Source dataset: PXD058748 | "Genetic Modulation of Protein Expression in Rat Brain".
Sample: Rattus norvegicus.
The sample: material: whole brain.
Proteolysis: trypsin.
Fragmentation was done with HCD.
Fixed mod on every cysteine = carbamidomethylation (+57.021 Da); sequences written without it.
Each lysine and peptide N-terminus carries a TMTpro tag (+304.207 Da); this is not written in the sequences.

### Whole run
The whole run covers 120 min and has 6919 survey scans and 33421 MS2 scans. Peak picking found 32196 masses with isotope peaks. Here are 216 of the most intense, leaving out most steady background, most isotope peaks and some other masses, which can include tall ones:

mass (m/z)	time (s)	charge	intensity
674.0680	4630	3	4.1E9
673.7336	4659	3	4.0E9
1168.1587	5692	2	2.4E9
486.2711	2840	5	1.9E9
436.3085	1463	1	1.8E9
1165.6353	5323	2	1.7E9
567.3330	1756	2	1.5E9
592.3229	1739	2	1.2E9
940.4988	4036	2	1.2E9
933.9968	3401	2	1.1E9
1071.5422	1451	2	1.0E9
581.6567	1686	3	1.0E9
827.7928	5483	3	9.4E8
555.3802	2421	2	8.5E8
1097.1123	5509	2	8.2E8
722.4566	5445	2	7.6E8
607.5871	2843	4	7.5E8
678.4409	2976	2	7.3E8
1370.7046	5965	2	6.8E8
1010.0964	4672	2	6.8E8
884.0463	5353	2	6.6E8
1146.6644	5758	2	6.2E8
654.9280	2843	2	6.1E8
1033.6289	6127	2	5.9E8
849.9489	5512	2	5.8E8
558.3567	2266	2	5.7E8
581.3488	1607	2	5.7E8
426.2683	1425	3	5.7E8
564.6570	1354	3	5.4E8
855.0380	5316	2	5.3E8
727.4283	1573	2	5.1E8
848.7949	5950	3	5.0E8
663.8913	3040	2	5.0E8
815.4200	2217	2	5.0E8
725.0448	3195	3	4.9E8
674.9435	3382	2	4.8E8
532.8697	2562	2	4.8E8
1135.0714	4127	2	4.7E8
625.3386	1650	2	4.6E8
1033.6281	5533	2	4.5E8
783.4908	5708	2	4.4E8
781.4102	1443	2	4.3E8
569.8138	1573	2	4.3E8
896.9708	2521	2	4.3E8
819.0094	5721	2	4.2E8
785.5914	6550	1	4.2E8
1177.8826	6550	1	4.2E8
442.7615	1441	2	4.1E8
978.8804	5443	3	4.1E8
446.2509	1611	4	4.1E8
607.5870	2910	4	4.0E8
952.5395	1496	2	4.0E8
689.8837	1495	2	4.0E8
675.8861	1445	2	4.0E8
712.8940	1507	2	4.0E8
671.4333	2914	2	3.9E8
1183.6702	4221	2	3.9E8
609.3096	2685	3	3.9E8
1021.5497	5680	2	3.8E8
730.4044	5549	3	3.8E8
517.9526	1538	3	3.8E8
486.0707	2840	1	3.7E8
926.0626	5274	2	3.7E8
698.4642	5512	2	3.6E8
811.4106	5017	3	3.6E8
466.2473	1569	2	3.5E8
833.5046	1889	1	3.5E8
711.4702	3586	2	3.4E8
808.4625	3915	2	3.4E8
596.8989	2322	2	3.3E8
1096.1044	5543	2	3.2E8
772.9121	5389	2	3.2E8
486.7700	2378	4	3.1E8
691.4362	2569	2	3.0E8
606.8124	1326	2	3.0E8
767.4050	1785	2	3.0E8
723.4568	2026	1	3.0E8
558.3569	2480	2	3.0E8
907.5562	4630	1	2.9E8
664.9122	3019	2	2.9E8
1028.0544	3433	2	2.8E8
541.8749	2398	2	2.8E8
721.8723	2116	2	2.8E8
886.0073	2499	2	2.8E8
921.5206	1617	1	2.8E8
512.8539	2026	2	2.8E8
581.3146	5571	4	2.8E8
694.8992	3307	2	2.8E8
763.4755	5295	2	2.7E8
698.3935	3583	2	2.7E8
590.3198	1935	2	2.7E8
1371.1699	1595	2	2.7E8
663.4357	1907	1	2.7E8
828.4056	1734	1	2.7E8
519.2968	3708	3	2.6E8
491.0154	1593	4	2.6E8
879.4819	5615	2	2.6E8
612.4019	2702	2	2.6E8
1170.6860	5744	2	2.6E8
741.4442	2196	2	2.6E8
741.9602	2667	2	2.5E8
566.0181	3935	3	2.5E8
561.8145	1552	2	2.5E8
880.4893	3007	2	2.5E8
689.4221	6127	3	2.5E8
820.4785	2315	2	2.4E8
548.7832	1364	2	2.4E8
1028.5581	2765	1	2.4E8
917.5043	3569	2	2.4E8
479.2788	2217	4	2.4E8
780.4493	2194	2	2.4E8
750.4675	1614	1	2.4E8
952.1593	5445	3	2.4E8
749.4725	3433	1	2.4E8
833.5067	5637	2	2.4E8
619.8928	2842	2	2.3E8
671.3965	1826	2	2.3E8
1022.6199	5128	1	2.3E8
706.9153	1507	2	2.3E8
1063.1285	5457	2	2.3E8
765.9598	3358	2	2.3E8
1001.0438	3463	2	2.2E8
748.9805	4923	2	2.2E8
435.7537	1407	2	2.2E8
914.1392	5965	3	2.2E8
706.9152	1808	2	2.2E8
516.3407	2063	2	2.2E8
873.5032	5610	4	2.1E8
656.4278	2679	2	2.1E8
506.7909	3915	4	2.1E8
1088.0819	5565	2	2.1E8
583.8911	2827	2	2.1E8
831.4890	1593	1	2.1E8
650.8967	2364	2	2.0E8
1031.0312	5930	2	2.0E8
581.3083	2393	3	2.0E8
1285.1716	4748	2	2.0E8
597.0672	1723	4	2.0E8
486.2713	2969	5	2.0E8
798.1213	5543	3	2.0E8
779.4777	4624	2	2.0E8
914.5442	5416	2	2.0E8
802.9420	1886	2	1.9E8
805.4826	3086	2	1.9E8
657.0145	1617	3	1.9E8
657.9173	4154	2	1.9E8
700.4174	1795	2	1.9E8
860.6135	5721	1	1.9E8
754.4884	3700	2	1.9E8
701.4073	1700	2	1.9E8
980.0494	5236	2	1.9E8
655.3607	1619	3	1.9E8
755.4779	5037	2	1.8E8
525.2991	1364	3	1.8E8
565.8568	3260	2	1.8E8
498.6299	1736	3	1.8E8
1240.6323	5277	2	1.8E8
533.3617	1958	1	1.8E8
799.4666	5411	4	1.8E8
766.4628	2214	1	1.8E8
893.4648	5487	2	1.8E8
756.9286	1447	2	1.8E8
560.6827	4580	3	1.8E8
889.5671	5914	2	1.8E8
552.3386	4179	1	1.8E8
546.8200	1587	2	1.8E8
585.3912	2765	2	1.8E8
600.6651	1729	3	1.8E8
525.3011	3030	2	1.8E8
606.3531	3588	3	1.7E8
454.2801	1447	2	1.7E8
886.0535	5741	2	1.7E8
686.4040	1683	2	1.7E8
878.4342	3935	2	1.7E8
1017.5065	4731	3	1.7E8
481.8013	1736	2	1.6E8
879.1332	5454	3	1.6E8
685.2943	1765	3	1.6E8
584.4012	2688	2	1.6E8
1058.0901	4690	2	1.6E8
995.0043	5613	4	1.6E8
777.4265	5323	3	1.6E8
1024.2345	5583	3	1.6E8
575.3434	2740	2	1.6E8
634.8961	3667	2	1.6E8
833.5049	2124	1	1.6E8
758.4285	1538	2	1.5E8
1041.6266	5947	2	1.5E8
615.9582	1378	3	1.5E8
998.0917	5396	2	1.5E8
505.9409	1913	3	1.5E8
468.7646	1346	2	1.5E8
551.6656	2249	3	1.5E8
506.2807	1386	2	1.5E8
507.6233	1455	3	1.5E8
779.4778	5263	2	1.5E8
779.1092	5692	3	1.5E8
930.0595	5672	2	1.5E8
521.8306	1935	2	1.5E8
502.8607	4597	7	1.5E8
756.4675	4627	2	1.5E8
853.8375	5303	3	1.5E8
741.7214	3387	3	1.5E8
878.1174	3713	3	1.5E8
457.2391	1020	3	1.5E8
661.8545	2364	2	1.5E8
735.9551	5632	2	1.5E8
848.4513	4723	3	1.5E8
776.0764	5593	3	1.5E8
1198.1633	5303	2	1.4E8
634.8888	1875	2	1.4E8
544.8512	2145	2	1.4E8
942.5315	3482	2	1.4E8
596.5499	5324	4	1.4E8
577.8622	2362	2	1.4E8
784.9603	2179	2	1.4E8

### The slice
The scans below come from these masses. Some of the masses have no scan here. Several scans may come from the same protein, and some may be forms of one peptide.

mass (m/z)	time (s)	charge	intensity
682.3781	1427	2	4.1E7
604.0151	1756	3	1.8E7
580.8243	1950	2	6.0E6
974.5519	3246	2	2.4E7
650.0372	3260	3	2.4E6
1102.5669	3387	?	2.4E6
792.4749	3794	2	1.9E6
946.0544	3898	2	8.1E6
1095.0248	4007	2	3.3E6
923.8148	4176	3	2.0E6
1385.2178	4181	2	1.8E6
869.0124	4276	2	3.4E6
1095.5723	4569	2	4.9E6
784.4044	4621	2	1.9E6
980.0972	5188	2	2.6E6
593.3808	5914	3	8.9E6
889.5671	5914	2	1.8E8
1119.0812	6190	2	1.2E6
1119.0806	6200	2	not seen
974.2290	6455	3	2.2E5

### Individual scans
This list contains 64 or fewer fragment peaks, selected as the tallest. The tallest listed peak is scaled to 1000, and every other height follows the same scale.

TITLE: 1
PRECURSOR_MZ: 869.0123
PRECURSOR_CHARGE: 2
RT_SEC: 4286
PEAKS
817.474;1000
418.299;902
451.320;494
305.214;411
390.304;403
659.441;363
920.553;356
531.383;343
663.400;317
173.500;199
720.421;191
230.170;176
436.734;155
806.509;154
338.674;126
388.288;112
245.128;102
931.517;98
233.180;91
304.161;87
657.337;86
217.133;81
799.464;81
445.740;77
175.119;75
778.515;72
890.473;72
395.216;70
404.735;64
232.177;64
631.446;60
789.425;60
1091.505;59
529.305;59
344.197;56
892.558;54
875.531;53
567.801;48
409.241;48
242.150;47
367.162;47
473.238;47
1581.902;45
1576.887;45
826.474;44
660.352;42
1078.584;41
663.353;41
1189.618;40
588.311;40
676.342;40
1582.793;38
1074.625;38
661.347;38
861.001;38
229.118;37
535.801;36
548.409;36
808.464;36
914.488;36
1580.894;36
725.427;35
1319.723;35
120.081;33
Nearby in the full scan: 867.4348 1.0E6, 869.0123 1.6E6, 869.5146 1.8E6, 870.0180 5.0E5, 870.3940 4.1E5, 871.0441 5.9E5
Assigned peaks:
m/z 451.320: y1
m/z 663.400: y3
m/z 720.421: y4
m/z 817.474: y5
m/z 409.241: y5 2+
m/z 931.517: y6
m/z 1078.584: y7
m/z 1319.723: y9
m/z 418.299: b1
m/z 531.383: b2
m/z 659.441: b3
m/z 806.509: b4
m/z 920.553: b5
m/z 1074.625: b7
m/z 799.464: y5-H2O
m/z 914.488: y6-NH3
m/z 1189.618: y8-NH3
m/z 390.304: a1
m/z 631.446: a3
m/z 778.515: a4
m/z 892.558: a5
m/z 242.150: internal-IQ
m/z 367.162: internal-PGPD
m/z 120.081: F immonium
m/z 305.214: intact tag
Peptide: IIQFNPGPDK (prob. 0.99)
From: Glucosamine-6-phosphate isomerase (Gnpda1, A0A8I6AB87)

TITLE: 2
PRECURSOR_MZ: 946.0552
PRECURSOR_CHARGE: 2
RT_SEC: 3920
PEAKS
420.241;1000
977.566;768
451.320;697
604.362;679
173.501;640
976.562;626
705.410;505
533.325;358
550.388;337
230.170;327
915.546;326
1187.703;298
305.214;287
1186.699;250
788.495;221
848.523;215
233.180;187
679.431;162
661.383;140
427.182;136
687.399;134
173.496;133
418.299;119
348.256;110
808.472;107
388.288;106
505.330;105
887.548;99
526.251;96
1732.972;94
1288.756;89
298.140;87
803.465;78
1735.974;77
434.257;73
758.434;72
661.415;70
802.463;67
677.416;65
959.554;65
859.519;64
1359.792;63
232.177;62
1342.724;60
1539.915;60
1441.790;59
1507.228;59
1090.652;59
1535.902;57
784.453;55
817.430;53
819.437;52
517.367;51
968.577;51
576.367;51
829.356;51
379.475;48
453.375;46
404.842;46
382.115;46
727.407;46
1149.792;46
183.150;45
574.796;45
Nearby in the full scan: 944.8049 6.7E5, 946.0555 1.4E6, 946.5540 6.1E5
Assigned peaks:
m/z 451.320: y1
m/z 550.388: y2
m/z 679.431: y3
m/z 808.472: y4
m/z 976.562: y6
m/z 1186.699: y8
m/z 420.241: b1
m/z 533.325: b2
m/z 604.362: b3
m/z 705.410: b4
m/z 802.463: b5
m/z 915.546: b6
m/z 661.415: y3-H2O
m/z 687.399: b4-H2O
m/z 784.453: b5-H2O
m/z 505.330: a2
m/z 576.367: a3
m/z 677.416: a4
m/z 887.548: a6
m/z 298.140: internal-PAE
m/z 427.182: internal-PAEE
m/z 526.251: internal-PAEEV
m/z 305.214: intact tag
m/z 977.566: y6 isotope
m/z 1187.703: y8 isotope
Peptide: DIATPIPAEEVK (prob. 0.99)
From: Calcium dependent secretion activator 2 (Cadps2, A0A8I6GDI0)

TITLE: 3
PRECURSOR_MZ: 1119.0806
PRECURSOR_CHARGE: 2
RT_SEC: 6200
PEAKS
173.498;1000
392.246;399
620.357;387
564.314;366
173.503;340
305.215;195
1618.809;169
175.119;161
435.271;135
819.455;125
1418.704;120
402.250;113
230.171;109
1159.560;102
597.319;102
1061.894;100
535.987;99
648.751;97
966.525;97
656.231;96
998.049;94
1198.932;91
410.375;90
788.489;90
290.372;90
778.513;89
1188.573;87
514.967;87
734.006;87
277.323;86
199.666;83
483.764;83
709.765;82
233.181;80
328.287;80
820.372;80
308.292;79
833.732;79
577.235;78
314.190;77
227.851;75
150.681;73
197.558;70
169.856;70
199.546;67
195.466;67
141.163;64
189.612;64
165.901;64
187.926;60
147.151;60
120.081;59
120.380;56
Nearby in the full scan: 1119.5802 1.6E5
Assigned peaks:
m/z 175.119: y1
m/z 435.271: y3
m/z 564.314: y4
m/z 1418.704: y11
m/z 392.246: b1
m/z 620.357: b3
m/z 819.455: b5
m/z 966.525: b6
m/z 120.081: F immonium
m/z 305.215: intact tag
Peptide: SIDQAFLQFFGDEFLR (prob. 0.90)
From: Protein SCAI (Scai, A0A8I6GB80)

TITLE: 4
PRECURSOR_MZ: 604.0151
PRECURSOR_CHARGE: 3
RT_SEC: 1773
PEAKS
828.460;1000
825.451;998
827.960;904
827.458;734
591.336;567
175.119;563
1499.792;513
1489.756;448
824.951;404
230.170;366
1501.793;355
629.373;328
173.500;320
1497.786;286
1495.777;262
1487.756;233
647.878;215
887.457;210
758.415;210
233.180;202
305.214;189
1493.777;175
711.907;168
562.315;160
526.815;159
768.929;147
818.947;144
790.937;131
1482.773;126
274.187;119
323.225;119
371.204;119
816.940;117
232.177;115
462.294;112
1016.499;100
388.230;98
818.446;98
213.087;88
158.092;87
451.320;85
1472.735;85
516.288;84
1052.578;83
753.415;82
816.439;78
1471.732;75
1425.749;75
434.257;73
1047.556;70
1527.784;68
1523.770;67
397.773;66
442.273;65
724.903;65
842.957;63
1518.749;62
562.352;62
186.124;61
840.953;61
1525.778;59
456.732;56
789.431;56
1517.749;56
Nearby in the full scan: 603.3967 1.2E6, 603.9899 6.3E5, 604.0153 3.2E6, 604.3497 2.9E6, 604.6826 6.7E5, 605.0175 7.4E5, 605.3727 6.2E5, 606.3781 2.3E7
Assigned peaks:
m/z 175.119: y1
m/z 274.187: y2
m/z 388.230: y3
m/z 516.288: y4
m/z 629.373: y5
m/z 758.415: y6
m/z 887.457: y7
m/z 1016.499: y8
m/z 724.903: y9 2+
m/z 397.773: b2 2+
m/z 462.294: b3 2+
m/z 526.815: b4 2+
m/z 591.336: b5 2+
m/z 647.878: b6 2+
m/z 711.907: b7 2+
m/z 768.929: b8 2+
m/z 158.092: y1-NH3
m/z 371.204: y3-NH3
m/z 305.214: intact tag
Peptide: GKEEELQNVR (prob. 0.99)
From: GRIP1-associated protein 1 (Gripap1, Q9JHZ4)

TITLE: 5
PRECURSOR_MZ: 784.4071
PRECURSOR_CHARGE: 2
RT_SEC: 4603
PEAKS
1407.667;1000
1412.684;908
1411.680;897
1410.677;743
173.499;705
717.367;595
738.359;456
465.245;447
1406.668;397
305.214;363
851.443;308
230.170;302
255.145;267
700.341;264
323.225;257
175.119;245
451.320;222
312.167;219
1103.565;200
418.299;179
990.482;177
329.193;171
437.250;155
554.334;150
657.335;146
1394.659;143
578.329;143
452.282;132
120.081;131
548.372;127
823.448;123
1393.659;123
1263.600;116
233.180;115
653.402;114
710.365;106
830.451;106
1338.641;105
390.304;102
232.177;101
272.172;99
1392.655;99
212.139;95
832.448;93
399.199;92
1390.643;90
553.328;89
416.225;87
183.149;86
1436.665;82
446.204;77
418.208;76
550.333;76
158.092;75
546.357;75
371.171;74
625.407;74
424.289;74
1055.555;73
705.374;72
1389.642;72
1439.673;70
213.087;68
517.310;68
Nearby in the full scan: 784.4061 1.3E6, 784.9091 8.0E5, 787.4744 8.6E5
Assigned peaks:
m/z 175.119: y1
m/z 272.172: y2
m/z 329.193: y3
m/z 416.225: y4
m/z 717.367: y7
m/z 830.451: y8
m/z 990.482: y9
m/z 1103.565: y10
m/z 465.245: b1
m/z 578.329: b2
m/z 738.359: b3
m/z 851.443: b4
m/z 158.092: y1-NH3
m/z 255.145: y2-NH3
m/z 312.167: y3-NH3
m/z 399.199: y4-NH3
m/z 700.341: y7-NH3
m/z 437.250: a1
m/z 550.333: a2
m/z 710.365: a3
m/z 823.448: a4
m/z 446.204: internal-PGFSG
m/z 120.081: F immonium
m/z 305.214: intact tag
Peptide: CLCLPGFSGPR (prob. 0.99)
From: Heparan sulfate proteoglycan 2 (Hspg2, F1LTJ5)

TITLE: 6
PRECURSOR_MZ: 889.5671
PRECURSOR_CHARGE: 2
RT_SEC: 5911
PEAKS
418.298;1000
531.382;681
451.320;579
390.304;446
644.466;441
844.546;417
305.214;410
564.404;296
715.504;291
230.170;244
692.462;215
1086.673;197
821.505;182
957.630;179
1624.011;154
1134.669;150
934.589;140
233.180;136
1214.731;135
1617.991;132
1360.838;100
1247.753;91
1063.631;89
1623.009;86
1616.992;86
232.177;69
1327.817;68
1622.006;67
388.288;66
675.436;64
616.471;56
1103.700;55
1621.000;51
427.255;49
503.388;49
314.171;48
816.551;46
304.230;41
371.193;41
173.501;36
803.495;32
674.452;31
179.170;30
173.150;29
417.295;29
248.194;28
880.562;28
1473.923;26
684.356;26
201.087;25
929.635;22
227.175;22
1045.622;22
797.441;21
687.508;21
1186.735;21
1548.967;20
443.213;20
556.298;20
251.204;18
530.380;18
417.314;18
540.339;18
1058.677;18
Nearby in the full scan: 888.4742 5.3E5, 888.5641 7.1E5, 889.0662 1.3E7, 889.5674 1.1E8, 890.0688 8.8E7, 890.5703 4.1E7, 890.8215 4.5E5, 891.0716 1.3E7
Assigned peaks:
m/z 451.320: y1
m/z 564.404: y2
m/z 692.462: y3
m/z 821.505: y4
m/z 934.589: y5
m/z 1063.631: y6
m/z 1134.669: y7
m/z 1247.753: y8
m/z 1360.838: y9
m/z 418.298: b1
m/z 531.382: b2
m/z 644.466: b3
m/z 715.504: b4
m/z 844.546: b5
m/z 957.630: b6
m/z 1086.673: b7
m/z 1214.731: b8
m/z 1327.817: b9
m/z 674.452: y3-H2O
m/z 675.436: y3-NH3
m/z 803.495: y4-H2O
m/z 1045.622: y6-H2O
m/z 390.304: a1
m/z 503.388: a2
m/z 616.471: a3
m/z 687.508: a4
m/z 816.551: a5
m/z 929.635: a6
m/z 1058.677: a7
m/z 1186.735: a8
m/z 880.562: p-H2O 2+
m/z 201.087: internal-AE
m/z 227.175: internal-LL
m/z 314.171: internal-LAE
m/z 371.193: internal-LEQ
m/z 427.255: internal-LLAE
m/z 443.213: internal-AELE
m/z 305.214: intact tag
Peptide: ILLAELEQLK (prob. 0.99)
From: Vimentin (Vim, P31000)

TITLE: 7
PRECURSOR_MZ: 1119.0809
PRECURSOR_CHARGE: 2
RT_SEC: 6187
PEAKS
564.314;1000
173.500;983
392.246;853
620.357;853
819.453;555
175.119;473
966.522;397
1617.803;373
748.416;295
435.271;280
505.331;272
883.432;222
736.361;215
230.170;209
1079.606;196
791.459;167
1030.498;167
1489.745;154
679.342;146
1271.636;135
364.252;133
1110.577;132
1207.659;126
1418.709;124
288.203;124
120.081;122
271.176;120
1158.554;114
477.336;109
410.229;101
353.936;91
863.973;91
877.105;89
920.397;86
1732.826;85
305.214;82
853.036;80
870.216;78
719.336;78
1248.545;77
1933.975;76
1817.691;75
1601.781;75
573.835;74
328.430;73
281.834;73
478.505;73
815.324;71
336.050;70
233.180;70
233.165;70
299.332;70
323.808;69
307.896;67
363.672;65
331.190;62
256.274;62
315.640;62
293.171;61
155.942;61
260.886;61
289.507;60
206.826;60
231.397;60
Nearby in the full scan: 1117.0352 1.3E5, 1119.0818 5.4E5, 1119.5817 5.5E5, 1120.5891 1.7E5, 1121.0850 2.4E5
The same precursor as scan 3 and at about the same time. Shared peaks include scan 3's b1, b3, b5, b6, y1, y3, y4 and y11.
Assigned peaks:
m/z 175.119: y1
m/z 288.203: y2
m/z 435.271: y3
m/z 564.314: y4
m/z 679.342: y5
m/z 736.361: y6
m/z 883.432: y7
m/z 1030.498: y8
m/z 1158.554: y9
m/z 1271.636: y10
m/z 1418.709: y11
m/z 1489.745: y12
m/z 1617.803: y13
m/z 1732.826: y14
m/z 392.246: b1
m/z 505.331: b2
m/z 620.357: b3
m/z 748.416: b4
m/z 819.453: b5
m/z 966.522: b6
m/z 1079.606: b7
m/z 1207.659: b8
m/z 271.176: y2-NH3
m/z 719.336: y6-NH3
m/z 364.252: a1
m/z 477.336: a2
m/z 791.459: a5
m/z 1110.577: p-NH3 2+
m/z 120.081: F immonium
m/z 305.214: intact tag
Peptide: SIDQAFLQFFGDEFLR (prob. 0.99)
From: Protein SCAI (Scai, A0A8I6GB80)

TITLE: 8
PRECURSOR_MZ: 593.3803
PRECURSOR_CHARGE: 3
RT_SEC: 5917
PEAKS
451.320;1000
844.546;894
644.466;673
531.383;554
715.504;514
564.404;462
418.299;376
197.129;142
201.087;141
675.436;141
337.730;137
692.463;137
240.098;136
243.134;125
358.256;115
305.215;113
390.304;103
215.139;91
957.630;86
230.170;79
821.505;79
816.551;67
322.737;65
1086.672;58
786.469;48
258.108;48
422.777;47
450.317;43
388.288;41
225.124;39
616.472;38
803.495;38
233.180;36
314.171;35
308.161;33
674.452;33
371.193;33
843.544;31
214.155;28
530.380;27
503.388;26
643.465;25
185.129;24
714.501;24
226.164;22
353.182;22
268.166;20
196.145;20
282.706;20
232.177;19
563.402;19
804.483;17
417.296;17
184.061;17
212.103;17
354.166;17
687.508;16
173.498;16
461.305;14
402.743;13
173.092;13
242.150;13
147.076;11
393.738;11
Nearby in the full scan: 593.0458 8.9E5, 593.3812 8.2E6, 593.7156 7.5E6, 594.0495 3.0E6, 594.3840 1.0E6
Same neutral mass as scan 6, at another charge and at about the same time. Shared peaks include scan 6's b4, b5, b6, b7, y1, y2, y3 and y4.
Assigned peaks:
m/z 451.320: y1
m/z 226.164: y1 2+
m/z 564.404: y2
m/z 282.706: y2 2+
m/z 692.463: y3
m/z 821.505: y4
m/z 418.299: b1
m/z 531.383: b2
m/z 644.466: b3
m/z 715.504: b4
m/z 844.546: b5
m/z 957.630: b6
m/z 1086.672: b7
m/z 674.452: y3-H2O
m/z 675.436: y3-NH3
m/z 803.495: y4-H2O
m/z 804.483: y4-NH3
m/z 402.743: y4-NH3 2+
m/z 390.304: a1
m/z 503.388: a2
m/z 616.472: a3
m/z 687.508: a4
m/z 816.551: a5
m/z 173.092: internal-AE-CO
m/z 185.129: internal-LA
m/z 201.087: internal-AE
m/z 214.155: internal-QL-CO
m/z 215.139: internal-EL-CO
m/z 225.124: internal-EL-H2O
m/z 240.098: internal-EQ-H2O
m/z 242.150: internal-QL
m/z 243.134: internal-EL
m/z 258.108: internal-EQ
m/z 314.171: internal-LAE
m/z 353.182: internal-LEQ-H2O
m/z 371.193: internal-LEQ
m/z 305.215: intact tag
Peptide: ILLAELEQLK (prob. 0.99)
From: Vimentin (Vim, P31000)

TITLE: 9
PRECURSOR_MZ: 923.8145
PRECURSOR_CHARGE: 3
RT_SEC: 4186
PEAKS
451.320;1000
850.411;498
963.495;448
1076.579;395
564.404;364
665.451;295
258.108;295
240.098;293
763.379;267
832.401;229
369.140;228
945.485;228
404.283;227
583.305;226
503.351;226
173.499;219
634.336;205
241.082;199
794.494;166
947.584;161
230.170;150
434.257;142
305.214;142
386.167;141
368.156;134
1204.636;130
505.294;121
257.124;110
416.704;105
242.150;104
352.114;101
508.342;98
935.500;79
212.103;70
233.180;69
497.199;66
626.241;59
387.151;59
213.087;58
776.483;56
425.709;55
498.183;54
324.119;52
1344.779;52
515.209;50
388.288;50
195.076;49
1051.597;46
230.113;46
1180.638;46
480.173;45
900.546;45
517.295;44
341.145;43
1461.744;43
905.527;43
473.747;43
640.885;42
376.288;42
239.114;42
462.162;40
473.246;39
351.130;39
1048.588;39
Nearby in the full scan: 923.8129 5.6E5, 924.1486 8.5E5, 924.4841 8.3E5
Assigned peaks:
m/z 451.320: y1
m/z 564.404: y2
m/z 665.451: y3
m/z 794.494: y4
m/z 1051.597: y6
m/z 1180.638: y7
m/z 434.257: b1
m/z 505.294: b2
m/z 634.336: b3
m/z 763.379: b4
m/z 850.411: b5
m/z 963.495: b6
m/z 1076.579: b7
m/z 1204.636: b8
m/z 1461.744: b10
m/z 776.483: y4-H2O
m/z 905.527: y5-H2O
m/z 517.295: y6-H2O 2+
m/z 832.401: b5-H2O
m/z 945.485: b6-H2O
m/z 935.500: a6
m/z 1048.588: a7
m/z 230.113: internal-QE-CO
m/z 240.098: internal-QE-H2O
m/z 242.150: internal-LQ
m/z 257.124: internal-QQ
m/z 258.108: internal-QE
m/z 368.156: internal-QQE-H2O
m/z 369.140: internal-EQE-H2O
m/z 386.167: internal-QQE
m/z 387.151: internal-EQE
m/z 515.209: internal-QEQE
m/z 305.214: intact tag
Peptide: EAEESLLQQEQEQEETLK (prob. 0.99)
From: GRIP1-associated protein 1 (Gripap1, Q9JHZ4)

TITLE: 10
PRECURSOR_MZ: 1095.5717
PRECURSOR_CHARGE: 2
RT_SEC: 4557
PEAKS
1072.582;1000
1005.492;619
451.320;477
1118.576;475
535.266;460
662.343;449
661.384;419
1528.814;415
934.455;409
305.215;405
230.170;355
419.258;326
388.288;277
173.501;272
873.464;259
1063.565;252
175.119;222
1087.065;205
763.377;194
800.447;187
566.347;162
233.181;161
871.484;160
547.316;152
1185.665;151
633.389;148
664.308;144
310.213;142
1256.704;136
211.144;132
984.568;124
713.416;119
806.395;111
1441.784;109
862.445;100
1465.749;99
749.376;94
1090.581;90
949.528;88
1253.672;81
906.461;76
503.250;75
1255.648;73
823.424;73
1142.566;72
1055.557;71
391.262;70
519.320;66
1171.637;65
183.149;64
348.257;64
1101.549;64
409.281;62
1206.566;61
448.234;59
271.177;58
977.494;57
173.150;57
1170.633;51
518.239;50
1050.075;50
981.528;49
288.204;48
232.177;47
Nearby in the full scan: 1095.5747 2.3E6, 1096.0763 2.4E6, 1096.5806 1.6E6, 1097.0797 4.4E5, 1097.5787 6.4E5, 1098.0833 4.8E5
Assigned peaks:
m/z 175.119: y1
m/z 288.204: y2
m/z 448.234: y3
m/z 535.266: y4
m/z 664.308: y5
m/z 763.377: y6
m/z 862.445: y7
m/z 1072.582: y9
m/z 1185.665: y10
m/z 1256.704: y11
m/z 1441.784: y13
m/z 1528.814: y14
m/z 419.258: b1
m/z 547.316: b2
m/z 662.343: b3
m/z 749.376: b4
m/z 806.395: b5
m/z 934.455: b6
m/z 1005.492: b7
m/z 1118.576: b8
m/z 271.177: y2-NH3
m/z 518.239: y4-NH3
m/z 1055.557: y9-NH3
m/z 1101.549: b8-NH3
m/z 391.262: a1
m/z 519.320: a2
m/z 906.461: a6
m/z 977.494: a7
m/z 1090.581: a8
m/z 1087.065: p-NH3 2+
m/z 183.149: internal-IP-CO
m/z 211.144: internal-IP
m/z 310.213: internal-PLV
m/z 409.281: internal-PLVV
m/z 305.215: intact tag
Peptide: NQDSGQAIPLVVESCIR (prob. 0.90)
From: SLIT-ROBO Rho GTPase activating protein 3 (Srgap3, A0A8I6GHT9)

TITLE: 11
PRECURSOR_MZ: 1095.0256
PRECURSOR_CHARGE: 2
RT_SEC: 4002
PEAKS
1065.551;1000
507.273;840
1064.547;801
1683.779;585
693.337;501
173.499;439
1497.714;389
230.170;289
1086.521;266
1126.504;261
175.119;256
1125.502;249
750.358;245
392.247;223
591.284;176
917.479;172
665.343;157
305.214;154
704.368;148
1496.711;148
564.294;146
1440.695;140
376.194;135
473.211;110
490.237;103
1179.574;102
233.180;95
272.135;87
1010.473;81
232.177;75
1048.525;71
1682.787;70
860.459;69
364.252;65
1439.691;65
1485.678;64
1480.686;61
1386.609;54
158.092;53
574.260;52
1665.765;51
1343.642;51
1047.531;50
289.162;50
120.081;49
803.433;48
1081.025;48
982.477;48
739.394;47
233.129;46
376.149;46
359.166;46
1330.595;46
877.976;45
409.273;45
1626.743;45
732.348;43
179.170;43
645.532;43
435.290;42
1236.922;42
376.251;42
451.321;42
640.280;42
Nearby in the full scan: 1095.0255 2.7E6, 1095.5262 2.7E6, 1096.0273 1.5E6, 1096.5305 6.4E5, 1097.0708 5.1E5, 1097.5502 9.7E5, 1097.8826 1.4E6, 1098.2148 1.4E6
Assigned peaks:
m/z 175.119: y1
m/z 289.162: y2
m/z 376.194: y3
m/z 490.237: y4
m/z 591.284: y5
m/z 704.368: y6
m/z 803.433: y7
m/z 860.459: y8
m/z 917.479: y9
m/z 1064.547: y10
m/z 1179.574: y11
m/z 1439.691: y13
m/z 1496.711: y14
m/z 1682.787: y16
m/z 392.247: b1
m/z 507.273: b2
m/z 564.294: b3
m/z 693.337: b4
m/z 750.358: b5
m/z 1010.473: b7
m/z 1125.502: b8
m/z 1386.609: b11
m/z 1485.678: b12
m/z 158.092: y1-NH3
m/z 272.135: y2-NH3
m/z 359.166: y3-NH3
m/z 473.211: y4-NH3
m/z 574.260: y5-NH3
m/z 732.348: b5-H2O
m/z 364.252: a1
m/z 665.343: a4
m/z 982.477: a7
m/z 1086.521: p-NH3 2+
m/z 376.149: internal-PYD
m/z 120.081: F immonium
m/z 305.214: intact tag
m/z 1065.551: y10 isotope
m/z 1126.504: b8 isotope
Peptide: SDGEGPYDFGGVLTNSNR (prob. 0.99)
From: Protein SCAI (Scai, A0A8I6GB80)

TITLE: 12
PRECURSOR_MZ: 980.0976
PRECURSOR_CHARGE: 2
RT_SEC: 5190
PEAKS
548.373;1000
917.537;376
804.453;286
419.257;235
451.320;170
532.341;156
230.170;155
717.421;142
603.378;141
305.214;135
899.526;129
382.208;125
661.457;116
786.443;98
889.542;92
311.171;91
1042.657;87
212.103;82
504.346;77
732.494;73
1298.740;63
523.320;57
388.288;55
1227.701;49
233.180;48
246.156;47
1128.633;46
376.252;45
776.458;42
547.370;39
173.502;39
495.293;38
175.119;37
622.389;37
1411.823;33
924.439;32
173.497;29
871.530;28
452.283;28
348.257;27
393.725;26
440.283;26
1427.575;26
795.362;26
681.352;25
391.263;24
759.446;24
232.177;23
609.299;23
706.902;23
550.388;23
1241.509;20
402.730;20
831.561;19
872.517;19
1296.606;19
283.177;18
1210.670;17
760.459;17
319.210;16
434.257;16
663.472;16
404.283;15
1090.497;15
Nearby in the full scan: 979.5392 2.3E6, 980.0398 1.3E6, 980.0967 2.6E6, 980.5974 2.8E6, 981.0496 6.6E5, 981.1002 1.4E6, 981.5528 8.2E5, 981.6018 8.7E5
Assigned peaks:
m/z 451.320: y1
m/z 548.373: y2
m/z 661.457: y3
m/z 732.494: y4
m/z 831.561: y5
m/z 1042.657: y7
m/z 419.257: b1
m/z 532.341: b2
m/z 603.378: b3
m/z 717.421: b4
m/z 804.453: b5
m/z 917.537: b6
m/z 1128.633: b8
m/z 1227.701: b9
m/z 1298.740: b10
m/z 1411.823: b11
m/z 786.443: b5-H2O
m/z 899.526: b6-H2O
m/z 1210.670: b9-NH3
m/z 391.263: a1
m/z 504.346: a2
m/z 776.458: a5
m/z 889.542: a6
m/z 212.103: internal-PN
m/z 311.171: internal-PNV
m/z 382.208: internal-PNVA
m/z 495.293: internal-PNVAL
m/z 305.214: intact tag
Peptide: NIANSLPNVALPK (prob. 0.99)
From: Calcium dependent secretion activator 2 (Cadps2, A0A8I6GDI0)

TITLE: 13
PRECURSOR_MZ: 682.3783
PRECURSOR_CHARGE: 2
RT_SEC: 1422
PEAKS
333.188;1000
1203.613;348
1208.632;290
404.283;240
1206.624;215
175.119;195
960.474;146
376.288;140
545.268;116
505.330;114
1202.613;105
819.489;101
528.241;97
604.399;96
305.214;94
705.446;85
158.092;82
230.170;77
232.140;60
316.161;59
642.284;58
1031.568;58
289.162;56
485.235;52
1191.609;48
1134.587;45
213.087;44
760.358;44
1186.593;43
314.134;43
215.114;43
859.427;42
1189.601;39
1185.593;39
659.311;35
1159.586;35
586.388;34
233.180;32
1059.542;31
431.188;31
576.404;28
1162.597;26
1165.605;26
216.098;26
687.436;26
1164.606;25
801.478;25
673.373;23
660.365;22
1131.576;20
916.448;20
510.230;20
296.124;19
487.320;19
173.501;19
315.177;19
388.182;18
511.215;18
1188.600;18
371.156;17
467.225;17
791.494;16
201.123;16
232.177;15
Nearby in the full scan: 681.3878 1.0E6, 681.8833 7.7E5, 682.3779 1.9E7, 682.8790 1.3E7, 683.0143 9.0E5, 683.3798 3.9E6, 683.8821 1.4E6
Assigned peaks:
m/z 175.119: y1
m/z 232.140: y2
m/z 333.188: y3
m/z 545.268: y5
m/z 659.311: y6
m/z 760.358: y7
m/z 859.427: y8
m/z 960.474: y9
m/z 404.283: b1
m/z 505.330: b2
m/z 604.399: b3
m/z 705.446: b4
m/z 819.489: b5
m/z 1031.568: b7
m/z 158.092: y1-NH3
m/z 215.114: y2-NH3
m/z 315.177: y3-H2O
m/z 316.161: y3-NH3
m/z 431.188: y4-NH3
m/z 528.241: y5-NH3
m/z 642.284: y6-NH3
m/z 487.320: b2-H2O
m/z 586.388: b3-H2O
m/z 687.436: b4-H2O
m/z 801.478: b5-H2O
m/z 376.288: a1
m/z 576.404: a3
m/z 791.494: a5
m/z 673.373: p-H2O 2+
m/z 201.123: internal-TV
m/z 213.087: internal-PD
m/z 216.098: internal-TN
m/z 296.124: internal-PDT-H2O
m/z 314.134: internal-PDT
m/z 371.156: internal-PDTG
m/z 305.214: intact tag
Peptide: VTVTNPDTGR (prob. 0.99)
From: Contactin-1 (Cntn1, Q63198)

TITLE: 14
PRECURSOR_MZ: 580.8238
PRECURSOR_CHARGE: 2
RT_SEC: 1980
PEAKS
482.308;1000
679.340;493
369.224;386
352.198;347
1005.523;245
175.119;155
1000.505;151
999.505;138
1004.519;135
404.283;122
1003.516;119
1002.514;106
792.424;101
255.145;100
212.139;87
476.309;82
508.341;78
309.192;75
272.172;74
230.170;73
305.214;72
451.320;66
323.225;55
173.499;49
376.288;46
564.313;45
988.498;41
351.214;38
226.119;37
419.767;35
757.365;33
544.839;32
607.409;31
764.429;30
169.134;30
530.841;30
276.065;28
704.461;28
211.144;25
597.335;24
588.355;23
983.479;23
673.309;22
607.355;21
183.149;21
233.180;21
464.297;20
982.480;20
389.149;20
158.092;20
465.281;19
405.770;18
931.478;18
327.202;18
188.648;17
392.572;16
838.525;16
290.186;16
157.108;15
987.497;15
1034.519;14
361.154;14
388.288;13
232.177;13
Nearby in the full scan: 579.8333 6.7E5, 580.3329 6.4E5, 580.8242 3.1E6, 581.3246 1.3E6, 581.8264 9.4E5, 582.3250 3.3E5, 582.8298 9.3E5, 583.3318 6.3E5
Assigned peaks:
m/z 175.119: y1
m/z 272.172: y2
m/z 369.224: y3
m/z 597.335: y5
m/z 564.313: b2
m/z 792.424: b4
m/z 157.108: y1-H2O
m/z 158.092: y1-NH3
m/z 255.145: y2-NH3
m/z 351.214: y3-H2O
m/z 352.198: y3-NH3
m/z 764.429: a4
m/z 305.214: intact tag
Peptide: QMEVPPR (prob. 0.40)
From: Synaptotagmin 9 (Syt9, A0ABK0M666), if the peptide is right

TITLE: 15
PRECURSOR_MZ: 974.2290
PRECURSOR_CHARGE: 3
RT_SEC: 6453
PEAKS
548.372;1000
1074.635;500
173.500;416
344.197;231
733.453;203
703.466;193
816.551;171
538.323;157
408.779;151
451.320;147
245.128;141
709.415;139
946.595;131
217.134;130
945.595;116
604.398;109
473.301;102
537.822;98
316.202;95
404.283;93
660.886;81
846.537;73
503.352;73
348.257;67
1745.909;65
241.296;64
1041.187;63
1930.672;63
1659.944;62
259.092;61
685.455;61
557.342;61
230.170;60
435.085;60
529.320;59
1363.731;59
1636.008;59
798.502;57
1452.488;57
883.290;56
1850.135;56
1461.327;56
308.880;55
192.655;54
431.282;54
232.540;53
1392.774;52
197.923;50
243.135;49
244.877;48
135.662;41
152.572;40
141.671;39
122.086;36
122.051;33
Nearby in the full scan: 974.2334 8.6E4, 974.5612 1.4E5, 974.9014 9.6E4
Assigned peaks:
m/z 451.320: y1
m/z 548.372: y2
m/z 733.453: y4
m/z 846.537: y5
m/z 404.283: b1
m/z 503.352: b2
m/z 604.398: b3
m/z 703.466: b4
m/z 816.551: b5
m/z 945.595: b6
m/z 1074.635: b7
m/z 685.455: b4-H2O
m/z 217.134: internal-PF-CO
m/z 243.135: internal-LE
m/z 245.128: internal-PF
m/z 259.092: internal-EE
m/z 344.197: internal-PFV
m/z 946.595: b6 isotope
Peptide: VVTVLEEPFVMVAENILGQPK (prob. 0.99)
From: Glutamate receptor ionotropic, delta-1 (Grid1, Q62640)

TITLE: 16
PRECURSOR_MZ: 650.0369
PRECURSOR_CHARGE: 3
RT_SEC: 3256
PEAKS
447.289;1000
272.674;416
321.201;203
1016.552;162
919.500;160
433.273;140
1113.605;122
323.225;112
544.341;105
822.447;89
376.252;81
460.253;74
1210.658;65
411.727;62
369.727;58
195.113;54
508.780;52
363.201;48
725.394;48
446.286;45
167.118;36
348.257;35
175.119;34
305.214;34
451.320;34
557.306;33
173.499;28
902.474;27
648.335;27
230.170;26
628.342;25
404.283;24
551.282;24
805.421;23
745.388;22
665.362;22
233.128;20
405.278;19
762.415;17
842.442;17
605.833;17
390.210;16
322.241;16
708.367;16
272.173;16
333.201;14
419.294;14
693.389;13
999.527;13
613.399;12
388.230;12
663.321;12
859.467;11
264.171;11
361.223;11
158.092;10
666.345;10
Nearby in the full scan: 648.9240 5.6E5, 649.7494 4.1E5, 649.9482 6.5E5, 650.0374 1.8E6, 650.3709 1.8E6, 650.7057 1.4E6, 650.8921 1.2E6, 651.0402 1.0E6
Assigned peaks:
m/z 175.119: y1
m/z 628.342: y6
m/z 725.394: y7
m/z 363.201: y7 2+
m/z 822.447: y8
m/z 411.727: y8 2+
m/z 919.500: y9
m/z 460.253: y9 2+
m/z 1016.552: y10
m/z 508.780: y10 2+
m/z 1113.605: y11
m/z 557.306: y11 2+
m/z 1210.658: y12
m/z 605.833: y12 2+
m/z 376.252: b1
m/z 447.289: b2
m/z 544.341: b3
m/z 158.092: y1-NH3
m/z 708.367: y7-NH3
m/z 805.421: y8-NH3
m/z 902.474: y9-NH3
m/z 999.527: y10-NH3
m/z 348.257: a1
m/z 419.294: a2
m/z 167.118: internal-PP-CO
m/z 195.113: internal-PP
m/z 551.282: internal-PPLGAD
m/z 305.214: intact tag
Peptide: AAPPPPPPPPPPLGADR (prob. 0.99)
From: Serine/threonine-protein phosphatase 2B catalytic subunit beta isoform (Ppp3cb, P20651)

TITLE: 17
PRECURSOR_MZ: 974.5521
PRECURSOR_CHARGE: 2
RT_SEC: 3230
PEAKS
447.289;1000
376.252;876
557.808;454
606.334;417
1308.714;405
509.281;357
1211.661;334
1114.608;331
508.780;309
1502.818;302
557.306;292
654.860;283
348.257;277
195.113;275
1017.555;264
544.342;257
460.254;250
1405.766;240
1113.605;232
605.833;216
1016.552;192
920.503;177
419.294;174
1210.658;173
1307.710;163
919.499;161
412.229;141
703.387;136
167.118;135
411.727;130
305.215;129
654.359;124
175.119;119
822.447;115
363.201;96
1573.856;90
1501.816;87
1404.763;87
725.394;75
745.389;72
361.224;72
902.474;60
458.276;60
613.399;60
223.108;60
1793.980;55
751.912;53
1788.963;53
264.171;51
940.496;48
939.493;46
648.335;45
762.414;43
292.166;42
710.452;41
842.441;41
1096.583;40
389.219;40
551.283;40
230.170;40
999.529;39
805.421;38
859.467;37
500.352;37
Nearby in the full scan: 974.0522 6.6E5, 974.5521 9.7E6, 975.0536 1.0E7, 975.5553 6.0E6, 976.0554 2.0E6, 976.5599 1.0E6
Same neutral mass as scan 16, in a different charge state and at about the same time. Recurring here: scan 16's y9, y9 2+, y10, y10 2+, y11, y11 2+, y12 and y12 2+.
Assigned peaks:
m/z 175.119: y1
m/z 725.394: y7
m/z 822.447: y8
m/z 411.727: y8 2+
m/z 919.499: y9
m/z 460.254: y9 2+
m/z 1016.552: y10
m/z 508.780: y10 2+
m/z 1113.605: y11
m/z 557.306: y11 2+
m/z 1210.658: y12
m/z 605.833: y12 2+
m/z 1307.710: y13
m/z 654.359: y13 2+
m/z 1404.763: y14
m/z 1501.816: y15
m/z 376.252: b1
m/z 447.289: b2
m/z 544.342: b3
m/z 805.421: y8-NH3
m/z 902.474: y9-NH3
m/z 999.529: y10-NH3
m/z 1096.583: y11-NH3
m/z 348.257: a1
m/z 419.294: a2
m/z 167.118: internal-PP-CO
m/z 195.113: internal-PP
m/z 292.166: internal-PPP
m/z 363.201: internal-APPP
m/z 389.219: internal-PPPP
m/z 551.283: internal-PPLGAD
m/z 305.215: intact tag
m/z 509.281: y10 2+ isotope
m/z 920.503: y9 isotope
Peptide: AAPPPPPPPPPPLGADR (prob. 0.99)
From: Serine/threonine-protein phosphatase 2B catalytic subunit beta isoform (Ppp3cb, P20651)

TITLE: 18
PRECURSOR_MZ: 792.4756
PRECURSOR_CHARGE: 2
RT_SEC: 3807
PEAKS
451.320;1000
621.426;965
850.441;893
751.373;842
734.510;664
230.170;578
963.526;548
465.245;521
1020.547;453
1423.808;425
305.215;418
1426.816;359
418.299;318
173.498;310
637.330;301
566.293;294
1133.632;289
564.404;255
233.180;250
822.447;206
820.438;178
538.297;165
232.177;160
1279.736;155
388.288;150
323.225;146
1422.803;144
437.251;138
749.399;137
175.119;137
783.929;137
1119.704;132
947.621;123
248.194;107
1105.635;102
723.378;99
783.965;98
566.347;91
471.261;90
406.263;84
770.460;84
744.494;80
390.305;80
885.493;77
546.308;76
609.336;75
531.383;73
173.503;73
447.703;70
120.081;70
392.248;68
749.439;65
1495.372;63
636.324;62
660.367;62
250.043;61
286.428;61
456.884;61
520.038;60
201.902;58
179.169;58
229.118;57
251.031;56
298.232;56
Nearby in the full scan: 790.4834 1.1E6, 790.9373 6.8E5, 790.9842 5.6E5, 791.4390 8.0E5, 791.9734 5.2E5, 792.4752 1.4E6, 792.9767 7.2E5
Assigned peaks:
m/z 451.320: y1
m/z 564.404: y2
m/z 621.426: y3
m/z 734.510: y4
m/z 947.621: y6
m/z 1119.704: y8
m/z 465.245: b1
m/z 566.293: b2
m/z 637.330: b3
m/z 751.373: b4
m/z 850.441: b5
m/z 963.526: b6
m/z 1020.547: b7
m/z 1133.632: b8
m/z 437.251: a1
m/z 538.297: a2
m/z 609.336: a3
m/z 723.378: a4
m/z 822.447: a5
m/z 1105.635: a8
m/z 783.965: p-NH3 2+
m/z 305.215: intact tag
Peptide: CTANVLGLK (prob. 0.99)
From: Guanylate cyclase soluble subunit alpha-2 (Gucy1a2, Q9WVI4)

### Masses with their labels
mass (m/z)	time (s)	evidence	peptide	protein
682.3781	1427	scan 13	VTVTNPDTGR	Cntn1
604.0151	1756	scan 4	GKEEELQNVR	Gripap1
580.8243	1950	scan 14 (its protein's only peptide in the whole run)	QMEVPPR (only a guess)	Syt9, if the peptide is right (rests on one peptide)
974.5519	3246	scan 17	AAPPPPPPPPPPLGADR	Ppp3cb
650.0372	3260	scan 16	AAPPPPPPPPPPLGADR	Ppp3cb
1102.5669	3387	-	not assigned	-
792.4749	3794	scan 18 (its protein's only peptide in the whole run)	CTANVLGLK	Gucy1a2 (rests on one peptide)
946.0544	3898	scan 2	DIATPIPAEEVK	Cadps2
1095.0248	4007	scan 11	SDGEGPYDFGGVLTNSNR	Scai
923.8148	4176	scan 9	EAEESLLQQEQEQEETLK	Gripap1
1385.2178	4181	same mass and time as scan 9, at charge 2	EAEESLLQQEQEQEETLK	Gripap1
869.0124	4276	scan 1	IIQFNPGPDK	Gnpda1
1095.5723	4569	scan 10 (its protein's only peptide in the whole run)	NQDSGQAIPLVVESCIR	Srgap3 (rests on one peptide)
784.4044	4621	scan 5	CLCLPGFSGPR	Hspg2
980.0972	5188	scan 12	NIANSLPNVALPK	Cadps2
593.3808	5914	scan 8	ILLAELEQLK	Vim
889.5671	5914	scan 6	ILLAELEQLK	Vim
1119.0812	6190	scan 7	SIDQAFLQFFGDEFLR	Scai
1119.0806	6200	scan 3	SIDQAFLQFFGDEFLR	Scai
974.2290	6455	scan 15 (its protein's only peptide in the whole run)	VVTVLEEPFVMVAENILGQPK	Grid1 (rests on one peptide)

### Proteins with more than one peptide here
- Scans 2 and 12: 2 peptides of Calcium dependent secretion activator 2 (Cadps2, A0A8I6GDI0). These scans cover residues 793-804 and 975-987 of its 1307 residues.
- Scans 3, 7 and 11: 2 peptides of Protein SCAI (Scai, A0A8I6GB80). These scans cover residues 379-396 and 524-539 of its 607 residues.
- Scans 4 and 9: 2 peptides of GRIP1-associated protein 1 (Gripap1, Q9JHZ4). These scans cover residues 527-544 and 556-565 of its 837 residues.